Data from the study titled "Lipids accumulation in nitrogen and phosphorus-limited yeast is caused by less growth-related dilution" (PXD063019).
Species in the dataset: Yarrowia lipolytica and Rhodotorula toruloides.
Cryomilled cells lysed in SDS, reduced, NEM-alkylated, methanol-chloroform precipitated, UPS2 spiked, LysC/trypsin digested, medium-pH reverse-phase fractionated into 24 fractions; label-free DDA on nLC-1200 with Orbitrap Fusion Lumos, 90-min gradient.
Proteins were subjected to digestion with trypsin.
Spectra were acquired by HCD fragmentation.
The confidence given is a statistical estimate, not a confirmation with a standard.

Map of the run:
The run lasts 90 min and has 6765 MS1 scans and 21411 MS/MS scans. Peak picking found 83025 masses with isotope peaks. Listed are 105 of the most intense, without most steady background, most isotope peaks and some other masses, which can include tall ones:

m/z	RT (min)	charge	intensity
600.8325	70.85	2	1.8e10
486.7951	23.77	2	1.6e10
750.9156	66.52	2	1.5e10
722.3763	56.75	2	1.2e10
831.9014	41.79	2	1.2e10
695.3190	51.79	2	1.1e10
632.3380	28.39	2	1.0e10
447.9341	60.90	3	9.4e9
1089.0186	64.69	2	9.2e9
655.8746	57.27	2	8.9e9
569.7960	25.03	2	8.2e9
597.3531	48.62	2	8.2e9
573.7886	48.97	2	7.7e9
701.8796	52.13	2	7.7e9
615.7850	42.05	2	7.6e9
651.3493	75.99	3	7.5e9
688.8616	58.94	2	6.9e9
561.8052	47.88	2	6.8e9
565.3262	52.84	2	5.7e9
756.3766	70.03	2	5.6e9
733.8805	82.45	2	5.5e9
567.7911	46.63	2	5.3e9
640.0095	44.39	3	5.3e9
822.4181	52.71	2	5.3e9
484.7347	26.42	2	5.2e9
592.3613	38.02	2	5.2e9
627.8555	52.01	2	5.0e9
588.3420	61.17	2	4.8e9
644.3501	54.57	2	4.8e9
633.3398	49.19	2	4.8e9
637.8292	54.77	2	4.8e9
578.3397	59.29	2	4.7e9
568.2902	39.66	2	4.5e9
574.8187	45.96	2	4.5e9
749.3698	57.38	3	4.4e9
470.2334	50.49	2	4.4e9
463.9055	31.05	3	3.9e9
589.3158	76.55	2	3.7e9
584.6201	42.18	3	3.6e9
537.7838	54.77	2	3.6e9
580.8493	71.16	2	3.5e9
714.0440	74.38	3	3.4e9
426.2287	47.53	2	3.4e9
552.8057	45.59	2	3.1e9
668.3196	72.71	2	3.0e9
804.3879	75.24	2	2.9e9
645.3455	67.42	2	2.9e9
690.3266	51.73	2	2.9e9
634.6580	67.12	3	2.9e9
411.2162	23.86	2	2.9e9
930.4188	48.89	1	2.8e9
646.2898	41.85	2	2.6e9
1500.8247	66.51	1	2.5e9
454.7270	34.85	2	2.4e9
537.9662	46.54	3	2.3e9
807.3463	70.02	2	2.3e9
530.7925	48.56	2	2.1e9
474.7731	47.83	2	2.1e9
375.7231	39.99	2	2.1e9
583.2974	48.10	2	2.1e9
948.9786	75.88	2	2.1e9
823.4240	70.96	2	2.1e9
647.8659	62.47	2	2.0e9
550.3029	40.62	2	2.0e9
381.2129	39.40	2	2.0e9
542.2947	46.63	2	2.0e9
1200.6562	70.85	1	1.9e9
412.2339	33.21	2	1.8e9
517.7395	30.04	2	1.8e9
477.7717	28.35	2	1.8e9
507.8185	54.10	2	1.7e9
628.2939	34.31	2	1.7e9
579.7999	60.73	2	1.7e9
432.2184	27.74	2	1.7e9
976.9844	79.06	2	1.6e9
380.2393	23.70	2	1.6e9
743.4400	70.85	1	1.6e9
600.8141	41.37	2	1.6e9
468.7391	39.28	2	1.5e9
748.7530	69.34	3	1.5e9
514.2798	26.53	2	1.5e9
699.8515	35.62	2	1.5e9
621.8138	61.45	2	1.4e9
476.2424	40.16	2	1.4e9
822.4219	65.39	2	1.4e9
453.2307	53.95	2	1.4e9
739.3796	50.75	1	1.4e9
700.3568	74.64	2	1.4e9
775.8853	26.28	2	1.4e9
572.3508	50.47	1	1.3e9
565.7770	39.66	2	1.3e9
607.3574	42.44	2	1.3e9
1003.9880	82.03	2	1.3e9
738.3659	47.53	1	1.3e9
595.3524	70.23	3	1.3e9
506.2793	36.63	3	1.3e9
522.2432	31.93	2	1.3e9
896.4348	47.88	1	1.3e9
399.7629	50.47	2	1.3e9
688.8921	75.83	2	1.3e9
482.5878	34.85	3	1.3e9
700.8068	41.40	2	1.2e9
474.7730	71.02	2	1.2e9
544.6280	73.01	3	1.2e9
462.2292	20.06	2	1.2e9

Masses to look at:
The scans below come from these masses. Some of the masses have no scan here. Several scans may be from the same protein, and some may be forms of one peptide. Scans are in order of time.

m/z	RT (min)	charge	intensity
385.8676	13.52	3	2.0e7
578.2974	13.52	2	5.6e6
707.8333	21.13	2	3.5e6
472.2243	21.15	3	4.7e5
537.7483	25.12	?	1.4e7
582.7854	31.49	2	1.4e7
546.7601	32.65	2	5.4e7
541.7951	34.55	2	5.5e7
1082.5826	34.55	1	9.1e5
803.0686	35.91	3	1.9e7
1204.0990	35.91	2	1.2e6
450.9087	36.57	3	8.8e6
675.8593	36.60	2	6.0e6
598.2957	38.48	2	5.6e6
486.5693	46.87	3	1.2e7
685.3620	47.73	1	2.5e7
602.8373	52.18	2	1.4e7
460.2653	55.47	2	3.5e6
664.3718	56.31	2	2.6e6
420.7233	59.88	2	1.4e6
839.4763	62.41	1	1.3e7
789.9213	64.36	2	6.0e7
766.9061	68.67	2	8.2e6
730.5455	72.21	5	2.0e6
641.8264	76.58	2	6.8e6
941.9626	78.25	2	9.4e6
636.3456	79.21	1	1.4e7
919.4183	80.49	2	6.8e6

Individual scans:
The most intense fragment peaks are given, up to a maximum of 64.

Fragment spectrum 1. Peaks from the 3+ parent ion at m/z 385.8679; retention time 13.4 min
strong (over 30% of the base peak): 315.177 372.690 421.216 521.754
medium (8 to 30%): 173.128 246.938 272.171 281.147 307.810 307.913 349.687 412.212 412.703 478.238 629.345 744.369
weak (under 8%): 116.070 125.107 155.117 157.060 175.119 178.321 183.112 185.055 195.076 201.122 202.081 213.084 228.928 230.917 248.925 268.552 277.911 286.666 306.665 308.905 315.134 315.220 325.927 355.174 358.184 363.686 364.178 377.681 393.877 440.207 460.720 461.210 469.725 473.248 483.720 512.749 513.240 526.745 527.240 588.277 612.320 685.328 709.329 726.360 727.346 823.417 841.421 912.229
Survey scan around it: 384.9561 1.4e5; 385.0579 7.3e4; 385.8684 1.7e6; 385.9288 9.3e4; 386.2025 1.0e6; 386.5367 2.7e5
Assigned peaks: 173.13 -> a2, 175.12 -> y1, 183.11 -> b2-H2O, 201.12 -> b2, 202.08 -> SN internal, 213.08 -> PN(deam) internal, 272.17 -> y2, 281.15 -> y8+++, 286.67 -> y5++, 306.67 -> y6-NH3++, 315.18 -> y6++, 358.18 -> GGSR internal, 363.69 -> y7-H2O++, 364.18 -> y7-NH3++, 372.69 -> y7++, 412.70 -> y8-NH3++, 421.22 -> y8++, 469.73 -> y9-NH3++, 478.24 -> y9++, 512.75 -> y10-H2O++, 513.24 -> y10-NH3++, 521.75 -> y10++, 527.24 -> b5, 612.32 -> y6-NH3, 629.35 -> y6, 726.36 -> y7-H2O, 727.35 -> y7-NH3, 744.37 -> y7, 823.42 -> y8-H2O, 841.42 -> y8
Best hit: LSNPN(deam)GGSRPR (high, 99%)
Protein: RHTO0S09e06502g1_1 (RHTO0S_09e06502g, A0A061BCB1)

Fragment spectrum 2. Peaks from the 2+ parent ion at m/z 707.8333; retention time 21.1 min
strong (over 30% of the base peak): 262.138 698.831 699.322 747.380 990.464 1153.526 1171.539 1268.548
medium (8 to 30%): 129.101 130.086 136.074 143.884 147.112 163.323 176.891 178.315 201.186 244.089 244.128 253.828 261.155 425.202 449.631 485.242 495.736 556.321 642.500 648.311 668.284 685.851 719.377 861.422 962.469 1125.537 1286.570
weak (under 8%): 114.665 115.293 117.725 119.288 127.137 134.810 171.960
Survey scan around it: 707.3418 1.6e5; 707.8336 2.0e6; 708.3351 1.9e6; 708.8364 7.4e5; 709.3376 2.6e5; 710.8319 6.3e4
Assigned peaks: 129.10 -> y1-H2O, 130.09 -> y1-NH3, 136.07 -> immonium Y, 147.11 -> y1, 244.13 -> y2-H2O, 262.14 -> y2, 425.20 -> y3, 485.24 -> b4, 495.74 -> b8++, 648.31 -> b5, 668.28 -> y5, 698.83 -> precursor-H2O++, 699.32 -> precursor-NH3++, 747.38 -> b6, 861.42 -> b7, 962.47 -> a8, 990.46 -> b8, 1125.54 -> a9, 1153.53 -> b9, 1268.55 -> b10
Best hit: RAEQYVNEYN(deam)K (high, 99%)
Protein: RHTO0S09e06502g1_1 (RHTO0S_09e06502g, A0A061BCB1)

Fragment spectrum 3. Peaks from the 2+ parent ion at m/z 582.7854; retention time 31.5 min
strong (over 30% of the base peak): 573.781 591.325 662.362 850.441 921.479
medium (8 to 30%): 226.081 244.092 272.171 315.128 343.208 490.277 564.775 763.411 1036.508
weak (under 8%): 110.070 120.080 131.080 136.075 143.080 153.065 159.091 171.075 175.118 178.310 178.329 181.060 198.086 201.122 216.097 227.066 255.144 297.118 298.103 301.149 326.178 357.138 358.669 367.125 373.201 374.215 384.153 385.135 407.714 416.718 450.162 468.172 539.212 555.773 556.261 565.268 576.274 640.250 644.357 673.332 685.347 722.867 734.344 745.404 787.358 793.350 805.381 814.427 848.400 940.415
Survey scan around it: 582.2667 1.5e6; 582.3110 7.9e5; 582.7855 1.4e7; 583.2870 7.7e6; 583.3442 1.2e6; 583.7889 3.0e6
Assigned peaks: 120.08 -> immonium F, 175.12 -> y1, 216.10 -> a2, 226.08 -> b2-H2O, 227.07 -> b2-NH3, 244.09 -> b2, 255.14 -> y2-NH3, 272.17 -> y2, 297.12 -> b3-H2O, 298.10 -> b3-NH3, 315.13 -> b3, 326.18 -> y3-NH3, 343.21 -> y3, 373.20 -> y7-H2O++, 384.15 -> b4-H2O, 385.14 -> b4-NH3, 416.72 -> y8-H2O++, 490.28 -> y4, 573.78 -> precursor-H2O++, 591.33 -> y5, 644.36 -> y6-H2O, 662.36 -> y6, 745.40 -> y7-H2O, 763.41 -> y7, 850.44 -> y8, 921.48 -> y9, 1036.51 -> y10
Best hit: QDASTATFAPR (high, 99%)
Protein: Uncharacterized protein (AAT19DRAFT_12561, A0A2T0AGL2)
Apparently also in the isolation window: GRETYEGFAGTSDGAAR [z=3] - 374.22 -> y4, 576.27 -> y6, 734.34 -> y8, 793.35 -> b7, 805.38 -> y9, 940.42 -> b8

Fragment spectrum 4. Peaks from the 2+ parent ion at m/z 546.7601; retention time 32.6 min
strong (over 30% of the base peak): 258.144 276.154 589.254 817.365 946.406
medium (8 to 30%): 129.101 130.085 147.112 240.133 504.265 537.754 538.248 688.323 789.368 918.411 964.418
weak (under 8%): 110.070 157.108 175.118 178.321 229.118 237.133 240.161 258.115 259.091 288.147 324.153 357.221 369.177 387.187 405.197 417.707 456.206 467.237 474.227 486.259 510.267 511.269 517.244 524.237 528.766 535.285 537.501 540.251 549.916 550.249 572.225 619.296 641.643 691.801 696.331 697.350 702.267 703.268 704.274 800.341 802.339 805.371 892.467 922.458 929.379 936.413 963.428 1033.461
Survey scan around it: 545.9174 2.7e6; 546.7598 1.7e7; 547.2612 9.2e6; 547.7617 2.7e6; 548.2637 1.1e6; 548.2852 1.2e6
Assigned peaks: 129.10 -> y1-H2O, 130.09 -> y1-NH3, 147.11 -> y1, 229.12 -> VE internal, 258.14 -> y2-H2O, 259.09 -> EE internal, 276.15 -> y2, 288.15 -> b2, 387.19 -> y3-H2O, 405.20 -> y3, 474.23 -> b3, 486.26 -> y4-H2O, 504.27 -> y4, 537.75 -> precursor-H2O++, 538.25 -> precursor-NH3++, 572.23 -> b4-NH3, 589.25 -> b4, 619.30 -> y5, 688.32 -> b5, 789.37 -> a6, 800.34 -> b6-NH3, 805.37 -> y6, 817.37 -> b6, 918.41 -> a7, 929.38 -> b7-NH3, 936.41 -> y7, 946.41 -> b7
Best hit: RMWDVEEK (high, 99%)
Protein: tRNA pseudouridine synthase 1 (FGENESH: predicted gene_9.132, A0A0K3CKG4)

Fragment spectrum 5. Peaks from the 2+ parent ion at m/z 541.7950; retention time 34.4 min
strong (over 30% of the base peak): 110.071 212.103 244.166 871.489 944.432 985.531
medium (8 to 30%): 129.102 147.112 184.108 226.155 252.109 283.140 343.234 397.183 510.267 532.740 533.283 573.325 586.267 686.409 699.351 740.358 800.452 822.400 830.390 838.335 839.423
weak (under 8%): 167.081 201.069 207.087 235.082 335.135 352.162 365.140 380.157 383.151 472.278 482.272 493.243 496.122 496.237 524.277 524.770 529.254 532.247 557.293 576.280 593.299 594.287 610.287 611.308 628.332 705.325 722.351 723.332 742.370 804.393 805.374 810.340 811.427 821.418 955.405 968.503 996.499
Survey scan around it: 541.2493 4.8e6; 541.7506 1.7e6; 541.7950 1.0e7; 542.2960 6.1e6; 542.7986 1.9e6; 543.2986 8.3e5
Assigned peaks: 129.10 -> y1-H2O, 147.11 -> y1, 184.11 -> a2, 212.10 -> b2, 226.16 -> y2-H2O, 244.17 -> y2, 283.14 -> b3, 343.23 -> y3, 380.16 -> b4-NH3, 397.18 -> b4, 472.28 -> y4, 482.27 -> a5, 493.24 -> b5-NH3, 510.27 -> b5, 533.28 -> precursor-NH3++, 573.33 -> y5, 593.30 -> b6-H2O, 594.29 -> b6-NH3, 686.41 -> y6, 722.35 -> b7-H2O, 723.33 -> b7-NH3, 740.36 -> b7, 800.45 -> y7, 811.43 -> a8, 821.42 -> b8-H2O, 822.40 -> b8-NH3, 839.42 -> b8, 871.49 -> y8, 968.50 -> y9-NH3, 985.53 -> y9
Best hit: PNANLTEVPK (high, 99%)
Protein: Nucleolar protein 12 (AAT19DRAFT_12055, A0A2T0AF61)

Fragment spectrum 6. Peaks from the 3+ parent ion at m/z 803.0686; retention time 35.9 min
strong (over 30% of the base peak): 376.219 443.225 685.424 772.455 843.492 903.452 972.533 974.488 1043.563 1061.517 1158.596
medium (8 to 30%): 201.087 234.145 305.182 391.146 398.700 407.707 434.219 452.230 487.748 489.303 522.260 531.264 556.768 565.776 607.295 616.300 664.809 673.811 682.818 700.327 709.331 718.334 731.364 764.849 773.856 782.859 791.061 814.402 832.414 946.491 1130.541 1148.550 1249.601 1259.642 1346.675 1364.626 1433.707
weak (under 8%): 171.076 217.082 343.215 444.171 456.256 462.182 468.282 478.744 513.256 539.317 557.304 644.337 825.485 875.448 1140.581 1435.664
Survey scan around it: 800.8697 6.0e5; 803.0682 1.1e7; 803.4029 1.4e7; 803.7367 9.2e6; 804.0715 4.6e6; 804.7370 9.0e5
Assigned peaks: 201.09 -> AE internal, 217.08 -> TD internal, 234.15 -> y2, 305.18 -> y3, 343.22 -> y7++, 376.22 -> y4, 391.15 -> SSTD internal, 407.71 -> b8-H2O++, 443.23 -> b9-H2O++, 452.23 -> b9++, 456.26 -> b4, 478.74 -> b10-H2O++, 487.75 -> b10++, 489.30 -> y5, 522.26 -> b11-H2O++, 531.26 -> b11++, 539.32 -> PVIAAS internal, 557.30 -> b5, 565.78 -> b12-H2O++, 616.30 -> b13-H2O++, 644.34 -> b6, 673.81 -> b14-H2O++, 682.82 -> b14++, 685.42 -> y7, 709.33 -> b15-H2O++, 718.33 -> b15++, 731.36 -> b7, 772.46 -> y8, 773.86 -> b16-H2O++, 782.86 -> b16++, 814.40 -> b8-H2O, 825.49 -> y9-H2O, 832.41 -> b8, 843.49 -> y9, 903.45 -> b9, 946.49 -> a10, 972.53 -> y10, 974.49 -> b10, 1043.56 -> y11, 1061.52 -> b11, 1130.54 -> b12-H2O, 1140.58 -> y12-H2O, 1148.55 -> b12, 1158.60 -> y12, 1249.60 -> b13, 1259.64 -> y13, 1346.68 -> y14, 1364.63 -> b14, 1433.71 -> y15, 1435.66 -> b15
Best hit: VRAETSSTAASSTDAEASPVIAASK (high, 99%)
Protein: tRNA pseudouridine synthase 1 (FGENESH: predicted gene_9.132, A0A0K3CKG4)

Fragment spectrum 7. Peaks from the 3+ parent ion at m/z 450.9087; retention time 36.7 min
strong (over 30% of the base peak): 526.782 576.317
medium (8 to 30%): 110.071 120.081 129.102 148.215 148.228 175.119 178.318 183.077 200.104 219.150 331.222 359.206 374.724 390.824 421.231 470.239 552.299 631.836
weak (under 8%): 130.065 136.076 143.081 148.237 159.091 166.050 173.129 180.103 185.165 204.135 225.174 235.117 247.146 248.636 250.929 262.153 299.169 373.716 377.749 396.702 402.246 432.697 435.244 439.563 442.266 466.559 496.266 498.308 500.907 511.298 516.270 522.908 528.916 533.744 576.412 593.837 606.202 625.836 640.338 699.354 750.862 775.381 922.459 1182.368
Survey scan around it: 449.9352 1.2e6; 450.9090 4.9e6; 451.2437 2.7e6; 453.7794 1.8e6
Assigned peaks: 120.08 -> immonium F, 175.12 -> y1, 183.08 -> b2-NH3, 200.10 -> b2, 299.17 -> b3, 331.22 -> y2, 396.70 -> y7++, 470.24 -> y8++, 526.78 -> y9++, 576.32 -> y10++, 631.84 -> y11-NH3++, 640.34 -> y11++, 775.38 -> y7-NH3
Best hit: AQVLFSATSDRR (high, 99%)
Protein: Uncharacterized protein (AAT19DRAFT_14731, A0A2T0A8N6)

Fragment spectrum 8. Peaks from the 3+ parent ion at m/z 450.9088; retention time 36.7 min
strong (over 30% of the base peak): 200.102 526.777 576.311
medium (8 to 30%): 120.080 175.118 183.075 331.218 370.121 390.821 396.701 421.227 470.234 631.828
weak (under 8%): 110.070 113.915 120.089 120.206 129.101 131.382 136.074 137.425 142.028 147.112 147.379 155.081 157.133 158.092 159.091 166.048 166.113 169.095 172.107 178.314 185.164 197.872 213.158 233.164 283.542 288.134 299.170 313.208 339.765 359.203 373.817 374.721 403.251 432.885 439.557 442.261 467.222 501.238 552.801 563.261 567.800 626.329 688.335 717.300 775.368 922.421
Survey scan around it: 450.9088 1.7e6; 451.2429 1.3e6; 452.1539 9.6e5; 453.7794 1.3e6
Same precursor as scan 7 and at about the same time. Shared peaks include scan 7's b2, b3, y1, y2, y7++, y8++, y9++ and y10++.
Assigned peaks: 120.08 -> immonium F, 158.09 -> y1-NH3, 166.11 -> y2++, 172.11 -> a2, 175.12 -> y1, 183.08 -> b2-NH3, 185.16 -> VL-CO internal, 200.10 -> b2, 213.16 -> VL internal, 299.17 -> b3, 313.21 -> y2-H2O, 331.22 -> y2, 396.70 -> y7++, 470.23 -> y8++, 526.78 -> y9++, 567.80 -> y10-NH3++, 576.31 -> y10++, 631.83 -> y11-NH3++, 688.34 -> y6-NH3, 775.37 -> y7-NH3, 922.42 -> y8-NH3
Best hit: AQVLFSATSDRR (high, 99%)
Protein: Uncharacterized protein (AAT19DRAFT_14731, A0A2T0A8N6)

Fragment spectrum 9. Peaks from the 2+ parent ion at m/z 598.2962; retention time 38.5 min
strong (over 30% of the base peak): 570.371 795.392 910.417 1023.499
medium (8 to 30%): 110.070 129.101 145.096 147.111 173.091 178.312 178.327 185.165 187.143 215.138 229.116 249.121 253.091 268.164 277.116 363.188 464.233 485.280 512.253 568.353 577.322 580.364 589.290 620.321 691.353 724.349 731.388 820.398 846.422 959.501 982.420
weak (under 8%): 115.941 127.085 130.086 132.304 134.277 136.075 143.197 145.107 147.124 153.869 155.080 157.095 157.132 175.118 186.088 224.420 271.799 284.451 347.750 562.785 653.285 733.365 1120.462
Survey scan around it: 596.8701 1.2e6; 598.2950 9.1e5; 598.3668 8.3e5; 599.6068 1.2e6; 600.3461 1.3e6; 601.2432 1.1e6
Assigned peaks: 129.10 -> y1-H2O, 130.09 -> y1-NH3, 145.10 -> a2, 147.11 -> y1, 155.08 -> b2-H2O, 173.09 -> b2, 187.14 -> TL-CO internal, 215.14 -> TL internal, 229.12 -> LD internal, 268.16 -> b3-H2O, 363.19 -> y3, 464.23 -> y4, 512.25 -> y9++, 562.79 -> y10++, 577.32 -> y5, 589.29 -> precursor-H2O++, 724.35 -> y6, 731.39 -> y7-CH4SO, 795.39 -> y7, 846.42 -> y8-CH4SO, 910.42 -> y8, 959.50 -> y9-CH4SO, 1023.50 -> y9
Best hit: ATLDAM(ox)LTSEK (high, 99%)
Protein: BY PROTMAP: gi|472582504|gb|EMS20190.1| endothelin-converting enzyme, metalloendopeptidase [Rhodosporidium toruloides NP11] gi|647402368|emb|CDR48622.1| RHTO0S19e00936g1_1 [Rhodosporidium toruloides] (FGENESH: predicted gene_13.180, A0A0K3CLF4)

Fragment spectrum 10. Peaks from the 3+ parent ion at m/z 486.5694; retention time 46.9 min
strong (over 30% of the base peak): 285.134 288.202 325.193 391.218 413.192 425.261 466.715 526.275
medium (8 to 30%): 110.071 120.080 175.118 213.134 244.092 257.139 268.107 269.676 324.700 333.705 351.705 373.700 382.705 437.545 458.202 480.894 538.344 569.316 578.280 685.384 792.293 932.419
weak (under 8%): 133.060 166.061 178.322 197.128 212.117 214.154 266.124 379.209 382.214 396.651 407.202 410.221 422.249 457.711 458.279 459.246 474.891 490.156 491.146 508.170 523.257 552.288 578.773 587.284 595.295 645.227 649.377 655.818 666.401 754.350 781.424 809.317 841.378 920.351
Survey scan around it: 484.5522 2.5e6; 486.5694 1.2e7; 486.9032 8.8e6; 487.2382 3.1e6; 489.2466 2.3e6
Assigned peaks: 110.07 -> immonium H, 120.08 -> immonium F, 175.12 -> y1, 213.13 -> y3++, 244.09 -> DQ internal, 257.14 -> a2, 266.12 -> HQ internal, 269.68 -> y4++, 285.13 -> b2, 288.20 -> y2, 325.19 -> y5-NH3++, 333.71 -> y5++, 379.21 -> HQL internal, 382.21 -> y6-H2O++, 382.71 -> y6-NH3++, 391.22 -> y6++, 396.65 -> b6++, 413.19 -> b3, 425.26 -> y3, 437.55 -> y10+++, 457.71 -> y7-H2O++, 458.20 -> y7-NH3++, 466.72 -> y7++, 480.89 -> precursor-NH3+++, 508.17 -> QLC(triox)D internal, 523.26 -> y8++, 526.28 -> b4, 538.34 -> y4, 578.28 -> y9-H2O++, 578.77 -> y9-NH3++, 587.28 -> y9++, 649.38 -> y5-NH3, 655.82 -> y10++, 666.40 -> y5, 781.42 -> y6, 792.29 -> b6, 920.35 -> b7, 932.42 -> y7
Best hit: FHQLC(triox)DQLHLR (fairly high, 90%)
Protein: Oxidoreductase (FGENESH: predicted gene_3.359, A0A0K3CBN1)

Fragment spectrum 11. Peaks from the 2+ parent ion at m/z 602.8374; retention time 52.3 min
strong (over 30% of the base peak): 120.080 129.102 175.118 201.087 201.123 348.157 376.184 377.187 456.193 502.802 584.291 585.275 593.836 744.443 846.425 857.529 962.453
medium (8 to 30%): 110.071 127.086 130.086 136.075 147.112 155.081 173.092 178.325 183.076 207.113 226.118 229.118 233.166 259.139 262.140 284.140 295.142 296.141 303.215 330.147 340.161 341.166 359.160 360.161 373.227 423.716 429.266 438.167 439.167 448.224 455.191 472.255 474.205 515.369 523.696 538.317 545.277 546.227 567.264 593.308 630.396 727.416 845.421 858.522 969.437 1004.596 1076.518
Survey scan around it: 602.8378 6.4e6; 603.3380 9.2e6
Assigned peaks: 120.08 -> immonium F, 129.10 -> y1-H2O, 130.09 -> y1-NH3, 147.11 -> y1, 173.09 -> a2, 183.08 -> b2-H2O, 201.09 -> b2, 303.22 -> y2, 330.15 -> b3-H2O, 348.16 -> b3, 429.27 -> y7++, 502.80 -> y8++, 515.37 -> y4, 538.32 -> y9++, 593.84 -> precursor-H2O++, 630.40 -> y5, 727.42 -> y6-NH3, 744.44 -> y6, 857.53 -> y7, 1004.60 -> y8
Best hit: EAFINDLVRK (high, 99%)
Protein: RHTO0S09e06502g1_1 (RHTO0S_09e06502g, A0A061BCB1)

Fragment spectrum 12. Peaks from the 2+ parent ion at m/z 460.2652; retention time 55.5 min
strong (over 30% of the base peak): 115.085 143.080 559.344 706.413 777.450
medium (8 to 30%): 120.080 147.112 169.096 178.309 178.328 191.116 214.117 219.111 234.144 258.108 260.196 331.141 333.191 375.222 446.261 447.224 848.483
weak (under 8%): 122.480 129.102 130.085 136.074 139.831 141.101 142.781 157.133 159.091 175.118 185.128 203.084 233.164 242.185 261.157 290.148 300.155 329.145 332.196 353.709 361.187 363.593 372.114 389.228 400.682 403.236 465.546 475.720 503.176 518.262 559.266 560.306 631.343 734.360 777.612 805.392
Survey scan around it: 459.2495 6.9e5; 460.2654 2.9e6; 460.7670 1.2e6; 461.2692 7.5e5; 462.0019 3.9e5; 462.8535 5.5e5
Assigned peaks: 115.09 -> a2, 120.08 -> immonium F, 129.10 -> y1-H2O, 130.09 -> y1-NH3, 143.08 -> b2, 147.11 -> y1, 157.13 -> IA-CO internal, 185.13 -> IA internal, 191.12 -> AF-CO internal, 214.12 -> b3, 219.11 -> AF internal, 233.16 -> FI-CO internal, 242.19 -> y2-H2O, 260.20 -> y2, 261.16 -> FI internal, 290.15 -> AAF internal, 300.16 -> IAD internal, 332.20 -> AFI internal, 333.19 -> a4, 353.71 -> y6++, 361.19 -> b4, 375.22 -> y3, 389.23 -> y7++, 403.24 -> AAFI internal, 446.26 -> y4, 447.22 -> FIAD internal, 559.34 -> y5, 706.41 -> y6, 777.45 -> y7, 848.48 -> y8
Best hit: AAAFIADLK (high, 99%)
Protein: Uncharacterized protein (AAT19DRAFT_12561, A0A2T0AGL2)

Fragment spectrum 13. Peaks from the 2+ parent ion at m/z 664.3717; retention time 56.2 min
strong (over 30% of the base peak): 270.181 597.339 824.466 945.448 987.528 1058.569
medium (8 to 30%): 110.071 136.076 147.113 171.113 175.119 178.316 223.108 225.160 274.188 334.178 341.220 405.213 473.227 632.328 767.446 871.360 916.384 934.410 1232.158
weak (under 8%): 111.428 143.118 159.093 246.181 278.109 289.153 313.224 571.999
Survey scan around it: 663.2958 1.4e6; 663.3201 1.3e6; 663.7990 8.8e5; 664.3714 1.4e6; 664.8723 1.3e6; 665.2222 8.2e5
Assigned peaks: 136.08 -> immonium Y, 143.12 -> a2, 171.11 -> b2, 175.12 -> y1, 270.18 -> b3, 274.19 -> y2, 313.22 -> a4, 334.18 -> VAY internal, 341.22 -> b4, 405.21 -> AVAY internal, 597.34 -> y5, 767.45 -> y7, 824.47 -> y8, 987.53 -> y9, 1058.57 -> y10
Best hit: VAVAYGGLPPEVR (high, 99%)
Protein: RNA helicase (FGENESH: predicted gene_2.433, A0A0K3C944)

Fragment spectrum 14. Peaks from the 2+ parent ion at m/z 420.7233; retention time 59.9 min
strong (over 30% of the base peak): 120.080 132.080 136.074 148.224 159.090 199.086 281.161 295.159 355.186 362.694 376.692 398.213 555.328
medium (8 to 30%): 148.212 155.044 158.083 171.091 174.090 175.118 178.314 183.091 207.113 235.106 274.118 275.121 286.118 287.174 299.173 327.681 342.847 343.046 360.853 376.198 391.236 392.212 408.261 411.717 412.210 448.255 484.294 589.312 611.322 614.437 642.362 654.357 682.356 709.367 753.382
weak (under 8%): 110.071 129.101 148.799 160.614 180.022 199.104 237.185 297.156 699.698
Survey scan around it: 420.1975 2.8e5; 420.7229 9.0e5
Assigned peaks: no ion series assigned
Best hit: unassigned

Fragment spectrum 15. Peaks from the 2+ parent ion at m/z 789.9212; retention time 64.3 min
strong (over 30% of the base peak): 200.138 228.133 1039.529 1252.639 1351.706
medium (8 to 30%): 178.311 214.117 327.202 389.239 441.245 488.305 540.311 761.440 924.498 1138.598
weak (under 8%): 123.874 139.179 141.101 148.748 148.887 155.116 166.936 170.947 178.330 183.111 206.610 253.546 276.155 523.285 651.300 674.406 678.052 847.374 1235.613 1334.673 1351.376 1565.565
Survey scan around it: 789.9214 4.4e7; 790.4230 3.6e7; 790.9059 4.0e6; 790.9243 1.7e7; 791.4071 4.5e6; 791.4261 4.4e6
Assigned peaks: 200.14 -> a2, 214.12 -> VN internal, 228.13 -> b2, 276.16 -> y2, 327.20 -> b3, 389.24 -> y3, 441.25 -> b4, 488.31 -> y4, 523.29 -> b5-NH3, 540.31 -> b5, 674.41 -> y6, 761.44 -> y7, 924.50 -> y8, 1039.53 -> y9, 1138.60 -> y10, 1235.61 -> y11-NH3, 1252.64 -> y11, 1334.67 -> y12-NH3, 1351.71 -> y12
Best hit: NIVNVDYSSVVIEK (high, 99%)
Protein: BY PROTMAP: gi|472582504|gb|EMS20190.1| endothelin-converting enzyme, metalloendopeptidase [Rhodosporidium toruloides NP11] gi|647402368|emb|CDR48622.1| RHTO0S19e00936g1_1 [Rhodosporidium toruloides] (FGENESH: predicted gene_13.180, A0A0K3CLF4)

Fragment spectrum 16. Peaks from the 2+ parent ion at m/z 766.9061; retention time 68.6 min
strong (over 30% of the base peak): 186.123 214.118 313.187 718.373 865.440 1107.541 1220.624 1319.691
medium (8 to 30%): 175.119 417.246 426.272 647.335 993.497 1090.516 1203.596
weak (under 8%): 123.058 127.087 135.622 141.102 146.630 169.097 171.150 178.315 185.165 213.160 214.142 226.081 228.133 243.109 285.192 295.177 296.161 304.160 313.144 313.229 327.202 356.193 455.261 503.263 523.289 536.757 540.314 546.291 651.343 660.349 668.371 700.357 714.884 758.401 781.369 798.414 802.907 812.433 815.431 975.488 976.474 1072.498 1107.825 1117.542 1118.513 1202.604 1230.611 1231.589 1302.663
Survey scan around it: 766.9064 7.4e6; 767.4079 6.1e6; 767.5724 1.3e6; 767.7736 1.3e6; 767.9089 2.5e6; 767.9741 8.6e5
Assigned peaks: 175.12 -> y1, 185.17 -> VL-CO internal, 186.12 -> a2, 213.16 -> VL internal, 214.12 -> b2, 228.13 -> LN internal, 243.11 -> NQ internal, 285.19 -> a3, 295.18 -> b3-H2O, 296.16 -> b3-NH3, 304.16 -> y2, 313.19 -> b3, 327.20 -> VLN internal, 356.19 -> LNQ internal, 417.25 -> y3, 426.27 -> b4, 455.26 -> VLNQ internal, 503.26 -> LNQF internal, 523.29 -> b5-NH3, 540.31 -> b5, 546.29 -> y4, 647.34 -> y5, 651.34 -> b6-NH3, 660.35 -> y11++, 668.37 -> b6, 700.36 -> y6-H2O, 718.37 -> y6, 798.41 -> b7-NH3, 865.44 -> y7, 975.49 -> y8-H2O, 976.47 -> y8-NH3, 993.50 -> y8, 1090.52 -> y9-NH3, 1107.54 -> y9, 1202.60 -> y10-H2O, 1203.60 -> y10-NH3, 1220.62 -> y10, 1302.66 -> y11-NH3, 1319.69 -> y11
Best hit: NVVLNQFATEIER (high, 99%)
Protein: BY PROTMAP: gi|472580417|gb|EMS18221.1| kinesin family member 11 [Rhodosporidium toruloides NP11] gi|647403675|emb|CDR49759.1| RHTO0S32e00254g1_1 [Rhodosporidium toruloides] (FGENESH: predicted gene_16.23, A0A0K3CV08)

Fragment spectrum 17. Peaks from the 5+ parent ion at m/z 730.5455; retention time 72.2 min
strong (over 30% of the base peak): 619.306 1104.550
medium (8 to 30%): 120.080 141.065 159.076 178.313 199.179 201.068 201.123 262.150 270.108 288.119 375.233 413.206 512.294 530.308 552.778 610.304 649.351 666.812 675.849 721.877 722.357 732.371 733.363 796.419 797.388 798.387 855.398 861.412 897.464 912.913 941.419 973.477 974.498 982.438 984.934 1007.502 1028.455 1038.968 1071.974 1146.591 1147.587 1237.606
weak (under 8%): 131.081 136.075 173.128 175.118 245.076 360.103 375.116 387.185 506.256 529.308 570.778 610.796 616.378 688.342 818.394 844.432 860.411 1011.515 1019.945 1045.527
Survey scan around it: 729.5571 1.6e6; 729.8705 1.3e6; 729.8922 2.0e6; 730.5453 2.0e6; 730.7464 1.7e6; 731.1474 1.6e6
Assigned peaks: 120.08 -> immonium F, 131.08 -> a2, 141.07 -> b2-H2O, 159.08 -> b2, 173.13 -> TV-CO internal, 175.12 -> y1, 201.12 -> TV internal, 245.08 -> DE internal, 262.15 -> y2, 270.11 -> b3-H2O, 288.12 -> b3, 360.10 -> DDE internal, 375.12 -> SGDD internal, 375.23 -> y3, 387.19 -> b4, 413.21 -> y10+++, 506.26 -> y8++, 512.29 -> y4, 570.78 -> y9++, 610.30 -> y10-H2O++, 610.80 -> y10-NH3++, 619.31 -> y10++, 649.35 -> y5, 675.85 -> y11++, 688.34 -> b14-H2O++, 733.36 -> y12++, 796.42 -> y6, 855.40 -> y14++, 860.41 -> y23+++, 897.46 -> y7, 912.91 -> y15++, 941.42 -> y16++, 984.93 -> y17++, 1011.52 -> y8, 1019.95 -> y18-NH3++, 1028.46 -> y18++, 1071.97 -> y19++, 1237.61 -> y10
Best hit: GTEVDGSSTVHLPLLSSSGDDEDLPENTFHHLSR (high, 99%)
Protein: BY PROTMAP: gi|472586237|gb|EMS23765.1| glycosyltransferase family 90 protein [Rhodosporidium toruloides NP11] gi|647397677|emb|CDR40913.1| RHTO0S05e08724g1_1 [Rhodosporidium toruloides] (FGENESH: predicted gene_12.217, A0A0K3CSM7)

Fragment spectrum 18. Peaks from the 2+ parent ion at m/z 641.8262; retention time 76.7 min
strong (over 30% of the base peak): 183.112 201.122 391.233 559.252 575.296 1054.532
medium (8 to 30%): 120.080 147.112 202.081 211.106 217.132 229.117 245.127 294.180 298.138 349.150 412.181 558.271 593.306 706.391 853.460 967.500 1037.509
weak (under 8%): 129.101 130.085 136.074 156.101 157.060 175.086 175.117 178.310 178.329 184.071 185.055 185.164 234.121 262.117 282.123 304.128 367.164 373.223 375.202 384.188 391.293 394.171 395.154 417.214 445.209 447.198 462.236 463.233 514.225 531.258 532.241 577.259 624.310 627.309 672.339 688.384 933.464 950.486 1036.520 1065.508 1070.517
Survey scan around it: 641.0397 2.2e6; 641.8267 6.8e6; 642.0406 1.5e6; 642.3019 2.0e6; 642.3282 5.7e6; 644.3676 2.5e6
Assigned peaks: 120.08 -> immonium F, 129.10 -> y1-H2O, 130.09 -> y1-NH3, 147.11 -> y1, 184.07 -> SN-H2O internal, 201.12 -> a2, 202.08 -> SN internal, 211.11 -> b2-H2O, 217.13 -> PF-CO internal, 229.12 -> b2, 234.12 -> NF-CO internal, 245.13 -> PF internal, 262.12 -> NF internal, 294.18 -> y2, 298.14 -> b3-H2O, 349.15 -> SNF internal, 373.22 -> y3-H2O, 375.20 -> NFL internal, 391.23 -> y3, 412.18 -> b4-H2O, 447.20 -> W(ox)PF internal, 462.24 -> SNFL internal, 463.23 -> FLW(ox) internal, 559.25 -> b5-H2O, 575.30 -> y4-H2O, 577.26 -> b5, 593.31 -> y4, 672.34 -> b6-H2O, 706.39 -> y5, 853.46 -> y6, 967.50 -> y7, 1036.52 -> y8-H2O, 1037.51 -> y8-NH3, 1054.53 -> y8
Best hit: EVSNFLW(ox)PFK (medium, 75%) / other (very low, 25%)
Protein: RHTO0S09e06502g1_1 (RHTO0S_09e06502g, A0A061BCB1), if the peptide is right

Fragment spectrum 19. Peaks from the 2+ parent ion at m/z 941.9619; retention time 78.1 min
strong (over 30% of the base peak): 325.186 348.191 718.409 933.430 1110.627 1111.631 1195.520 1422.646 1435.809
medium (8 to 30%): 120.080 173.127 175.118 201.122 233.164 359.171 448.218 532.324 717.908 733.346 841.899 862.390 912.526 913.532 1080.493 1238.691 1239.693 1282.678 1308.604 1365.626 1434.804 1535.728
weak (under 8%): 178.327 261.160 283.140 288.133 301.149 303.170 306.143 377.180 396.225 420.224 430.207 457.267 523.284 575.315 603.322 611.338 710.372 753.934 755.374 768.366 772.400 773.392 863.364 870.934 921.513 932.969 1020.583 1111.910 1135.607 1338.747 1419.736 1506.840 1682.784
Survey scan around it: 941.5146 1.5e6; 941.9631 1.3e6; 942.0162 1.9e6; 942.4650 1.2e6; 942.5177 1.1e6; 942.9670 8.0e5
Assigned peaks: 120.08 -> immonium F, 173.13 -> a2, 175.12 -> y1, 201.12 -> b2, 233.16 -> FI-CO internal, 261.16 -> FI internal, 348.19 -> b3, 575.32 -> b6, 733.35 -> y6, 768.37 -> y14++, 841.90 -> y15++, 862.39 -> y7, 932.97 -> precursor-H2O++, 933.43 -> y8, 1080.49 -> y9, 1195.52 -> y10, 1308.60 -> y11, 1365.63 -> y12, 1422.65 -> y13, 1535.73 -> y14, 1682.78 -> y15
Best hit: TVFIGGLDFAESEENVR (high, 99%)
Protein: Nucleolar protein 12 (AAT19DRAFT_12055, A0A2T0AF61)

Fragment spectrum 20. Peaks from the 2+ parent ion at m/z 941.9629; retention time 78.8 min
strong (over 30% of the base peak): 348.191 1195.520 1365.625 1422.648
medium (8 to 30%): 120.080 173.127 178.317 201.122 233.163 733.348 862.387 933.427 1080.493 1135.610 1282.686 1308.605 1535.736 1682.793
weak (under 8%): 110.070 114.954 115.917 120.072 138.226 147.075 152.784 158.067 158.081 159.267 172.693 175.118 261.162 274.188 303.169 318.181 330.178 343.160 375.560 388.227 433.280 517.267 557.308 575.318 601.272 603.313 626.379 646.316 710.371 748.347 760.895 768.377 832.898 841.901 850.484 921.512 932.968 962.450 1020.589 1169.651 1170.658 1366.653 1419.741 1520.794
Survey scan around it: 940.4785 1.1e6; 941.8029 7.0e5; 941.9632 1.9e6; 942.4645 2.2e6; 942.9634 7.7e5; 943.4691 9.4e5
Same precursor as scan 19. Recurring here: scan 19's y10, y11, y12, y13, y14, y14++, y15 and y15++.
Assigned peaks: 120.08 -> immonium F, 173.13 -> a2, 175.12 -> y1, 201.12 -> b2, 274.19 -> y2, 318.18 -> FIG internal, 330.18 -> b3-H2O, 343.16 -> ENV internal, 348.19 -> b3, 388.23 -> y3, 517.27 -> y4, 557.31 -> b6-H2O, 575.32 -> b6, 646.32 -> y5, 733.35 -> y6, 768.38 -> y14++, 832.90 -> y15-H2O++, 841.90 -> y15++, 862.39 -> y7, 932.97 -> precursor-H2O++, 933.43 -> y8, 1080.49 -> y9, 1195.52 -> y10, 1308.61 -> y11, 1365.63 -> y12, 1366.65 -> b13, 1422.65 -> y13, 1535.74 -> y14, 1682.79 -> y15
Best hit: TVFIGGLDFAESEENVR (high, 99%)
Protein: Nucleolar protein 12 (AAT19DRAFT_12055, A0A2T0AF61)

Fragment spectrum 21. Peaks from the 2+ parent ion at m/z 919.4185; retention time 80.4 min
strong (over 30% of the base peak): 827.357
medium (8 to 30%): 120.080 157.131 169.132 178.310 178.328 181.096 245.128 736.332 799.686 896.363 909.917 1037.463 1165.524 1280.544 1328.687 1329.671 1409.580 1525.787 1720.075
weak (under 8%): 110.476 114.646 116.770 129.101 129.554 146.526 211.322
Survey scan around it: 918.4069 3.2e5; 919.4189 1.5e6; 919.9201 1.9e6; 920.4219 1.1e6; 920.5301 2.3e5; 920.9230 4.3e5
Assigned peaks: 120.08 -> immonium F, 129.10 -> y1-H2O, 157.13 -> a2, 245.13 -> PF internal, 736.33 -> y5, 827.36 -> y13++, 1037.46 -> y8, 1165.52 -> y9, 1280.54 -> y10, 1409.58 -> y11
Best hit: ALPFEDQSVDVC(nem)FDK (fairly high, 90%)
Protein: BY PROTMAP: gi|472582504|gb|EMS20190.1| endothelin-converting enzyme, metalloendopeptidase [Rhodosporidium toruloides NP11] gi|647402368|emb|CDR48622.1| RHTO0S19e00936g1_1 [Rhodosporidium toruloides] (FGENESH: predicted gene_13.180, A0A0K3CLF4)

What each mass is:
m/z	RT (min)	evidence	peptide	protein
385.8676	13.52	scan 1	LSNPN(deam)GGSRPR	RHTO0S09e06502g1_1 (A0A061BCB1)
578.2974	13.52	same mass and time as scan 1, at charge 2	LSNPN(deam)GGSRPR	RHTO0S09e06502g1_1 (A0A061BCB1)
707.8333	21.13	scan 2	RAEQYVNEYN(deam)K	RHTO0S09e06502g1_1 (A0A061BCB1)
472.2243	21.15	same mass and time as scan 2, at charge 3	RAEQYVNEYN(deam)K	RHTO0S09e06502g1_1 (A0A061BCB1)
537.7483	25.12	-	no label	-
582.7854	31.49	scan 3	QDASTATFAPR	Uncharacterized protein (A0A2T0AGL2)
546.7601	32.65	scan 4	RMWDVEEK	tRNA pseudouridine synthase 1 (A0A0K3CKG4)
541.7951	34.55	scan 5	PNANLTEVPK	Nucleolar protein 12 (A0A2T0AF61)
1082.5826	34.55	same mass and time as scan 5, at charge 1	PNANLTEVPK	Nucleolar protein 12 (A0A2T0AF61)
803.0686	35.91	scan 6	VRAETSSTAASSTDAEASPVIAASK	tRNA pseudouridine synthase 1 (A0A0K3CKG4)
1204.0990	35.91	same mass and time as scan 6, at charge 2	VRAETSSTAASSTDAEASPVIAASK	tRNA pseudouridine synthase 1 (A0A0K3CKG4)
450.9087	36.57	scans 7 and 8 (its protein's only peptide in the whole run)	AQVLFSATSDRR	Uncharacterized protein (A0A2T0A8N6) (rests on one peptide)
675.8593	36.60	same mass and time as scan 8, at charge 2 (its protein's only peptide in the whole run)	AQVLFSATSDRR	Uncharacterized protein (A0A2T0A8N6) (rests on one peptide)
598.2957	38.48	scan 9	ATLDAM(ox)LTSEK	BY PROTMAP: gi|472582504|gb|EMS20190.1| endothelin-converting enzyme, metalloendopeptidase [Rhodosporidium toruloides NP11] gi|647402368|emb|CDR48622.1| RHTO0S19e00936g1_1 [Rhodosporidium toruloides] (A0A0K3CLF4)
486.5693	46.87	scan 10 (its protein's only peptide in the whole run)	FHQLC(triox)DQLHLR	Oxidoreductase (A0A0K3CBN1) (rests on one peptide)
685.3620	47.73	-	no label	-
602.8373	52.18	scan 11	EAFINDLVRK	RHTO0S09e06502g1_1 (A0A061BCB1)
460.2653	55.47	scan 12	AAAFIADLK	Uncharacterized protein (A0A2T0AGL2)
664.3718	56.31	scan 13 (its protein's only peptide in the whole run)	VAVAYGGLPPEVR	RNA helicase (A0A0K3C944) (rests on one peptide)
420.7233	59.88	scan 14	no label	-
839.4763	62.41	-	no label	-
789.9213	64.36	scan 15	NIVNVDYSSVVIEK	BY PROTMAP: gi|472582504|gb|EMS20190.1| endothelin-converting enzyme, metalloendopeptidase [Rhodosporidium toruloides NP11] gi|647402368|emb|CDR48622.1| RHTO0S19e00936g1_1 [Rhodosporidium toruloides] (A0A0K3CLF4)
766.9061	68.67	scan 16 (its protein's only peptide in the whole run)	NVVLNQFATEIER	BY PROTMAP: gi|472580417|gb|EMS18221.1| kinesin family member 11 [Rhodosporidium toruloides NP11] gi|647403675|emb|CDR49759.1| RHTO0S32e00254g1_1 [Rhodosporidium toruloides] (A0A0K3CV08) (rests on one peptide)
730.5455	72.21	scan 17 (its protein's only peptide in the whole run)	GTEVDGSSTVHLPLLSSSGDDEDLPENTFHHLSR	BY PROTMAP: gi|472586237|gb|EMS23765.1| glycosyltransferase family 90 protein [Rhodosporidium toruloides NP11] gi|647397677|emb|CDR40913.1| RHTO0S05e08724g1_1 [Rhodosporidium toruloides] (A0A0K3CSM7) (rests on one peptide)
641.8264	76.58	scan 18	EVSNFLW(ox)PFK (uncertain)	RHTO0S09e06502g1_1 (A0A061BCB1), if the peptide is right
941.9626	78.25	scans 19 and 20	TVFIGGLDFAESEENVR	Nucleolar protein 12 (A0A2T0AF61)
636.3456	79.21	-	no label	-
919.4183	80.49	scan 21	ALPFEDQSVDVC(nem)FDK	BY PROTMAP: gi|472582504|gb|EMS20190.1| endothelin-converting enzyme, metalloendopeptidase [Rhodosporidium toruloides NP11] gi|647402368|emb|CDR48622.1| RHTO0S19e00936g1_1 [Rhodosporidium toruloides] (A0A0K3CLF4)

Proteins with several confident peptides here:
- Scans 1, 2 and 11: 3 peptides of RHTO0S09e06502g1_1 (RHTO0S_09e06502g, A0A061BCB1). These scans cover residues 47-57, 207-217 and 232-241 of its 243 residues. Scan 18 may belong here too.
- Scans 3 and 12: 2 peptides of Uncharacterized protein (AAT19DRAFT_12561, A0A2T0AGL2). These scans cover residues 783-791 and 985-995 of its 1232 residues.
- Scans 4 and 6: 2 peptides of tRNA pseudouridine synthase 1 (FGENESH: predicted gene_9.132, A0A0K3CKG4). These scans cover residues 296-320 and 518-525 of its 594 residues.
- Scans 5, 19 and 20: 2 peptides of Nucleolar protein 12 (AAT19DRAFT_12055, A0A2T0AF61). These scans cover residues 412-421 and 436-452 of its 672 residues.
- Scans 9, 15 and 21: 3 peptides of BY PROTMAP: gi|472582504|gb|EMS20190.1| endothelin-converting enzyme, metalloendopeptidase [Rhodosporidium toruloides NP11] gi|647402368|emb|CDR48622.1| RHTO0S19e00936g1_1 [Rhodosporidium toruloides] (FGENESH: predicted gene_13.180, A0A0K3CLF4). These scans cover residues 76-89 and 109-134 of its 206 residues.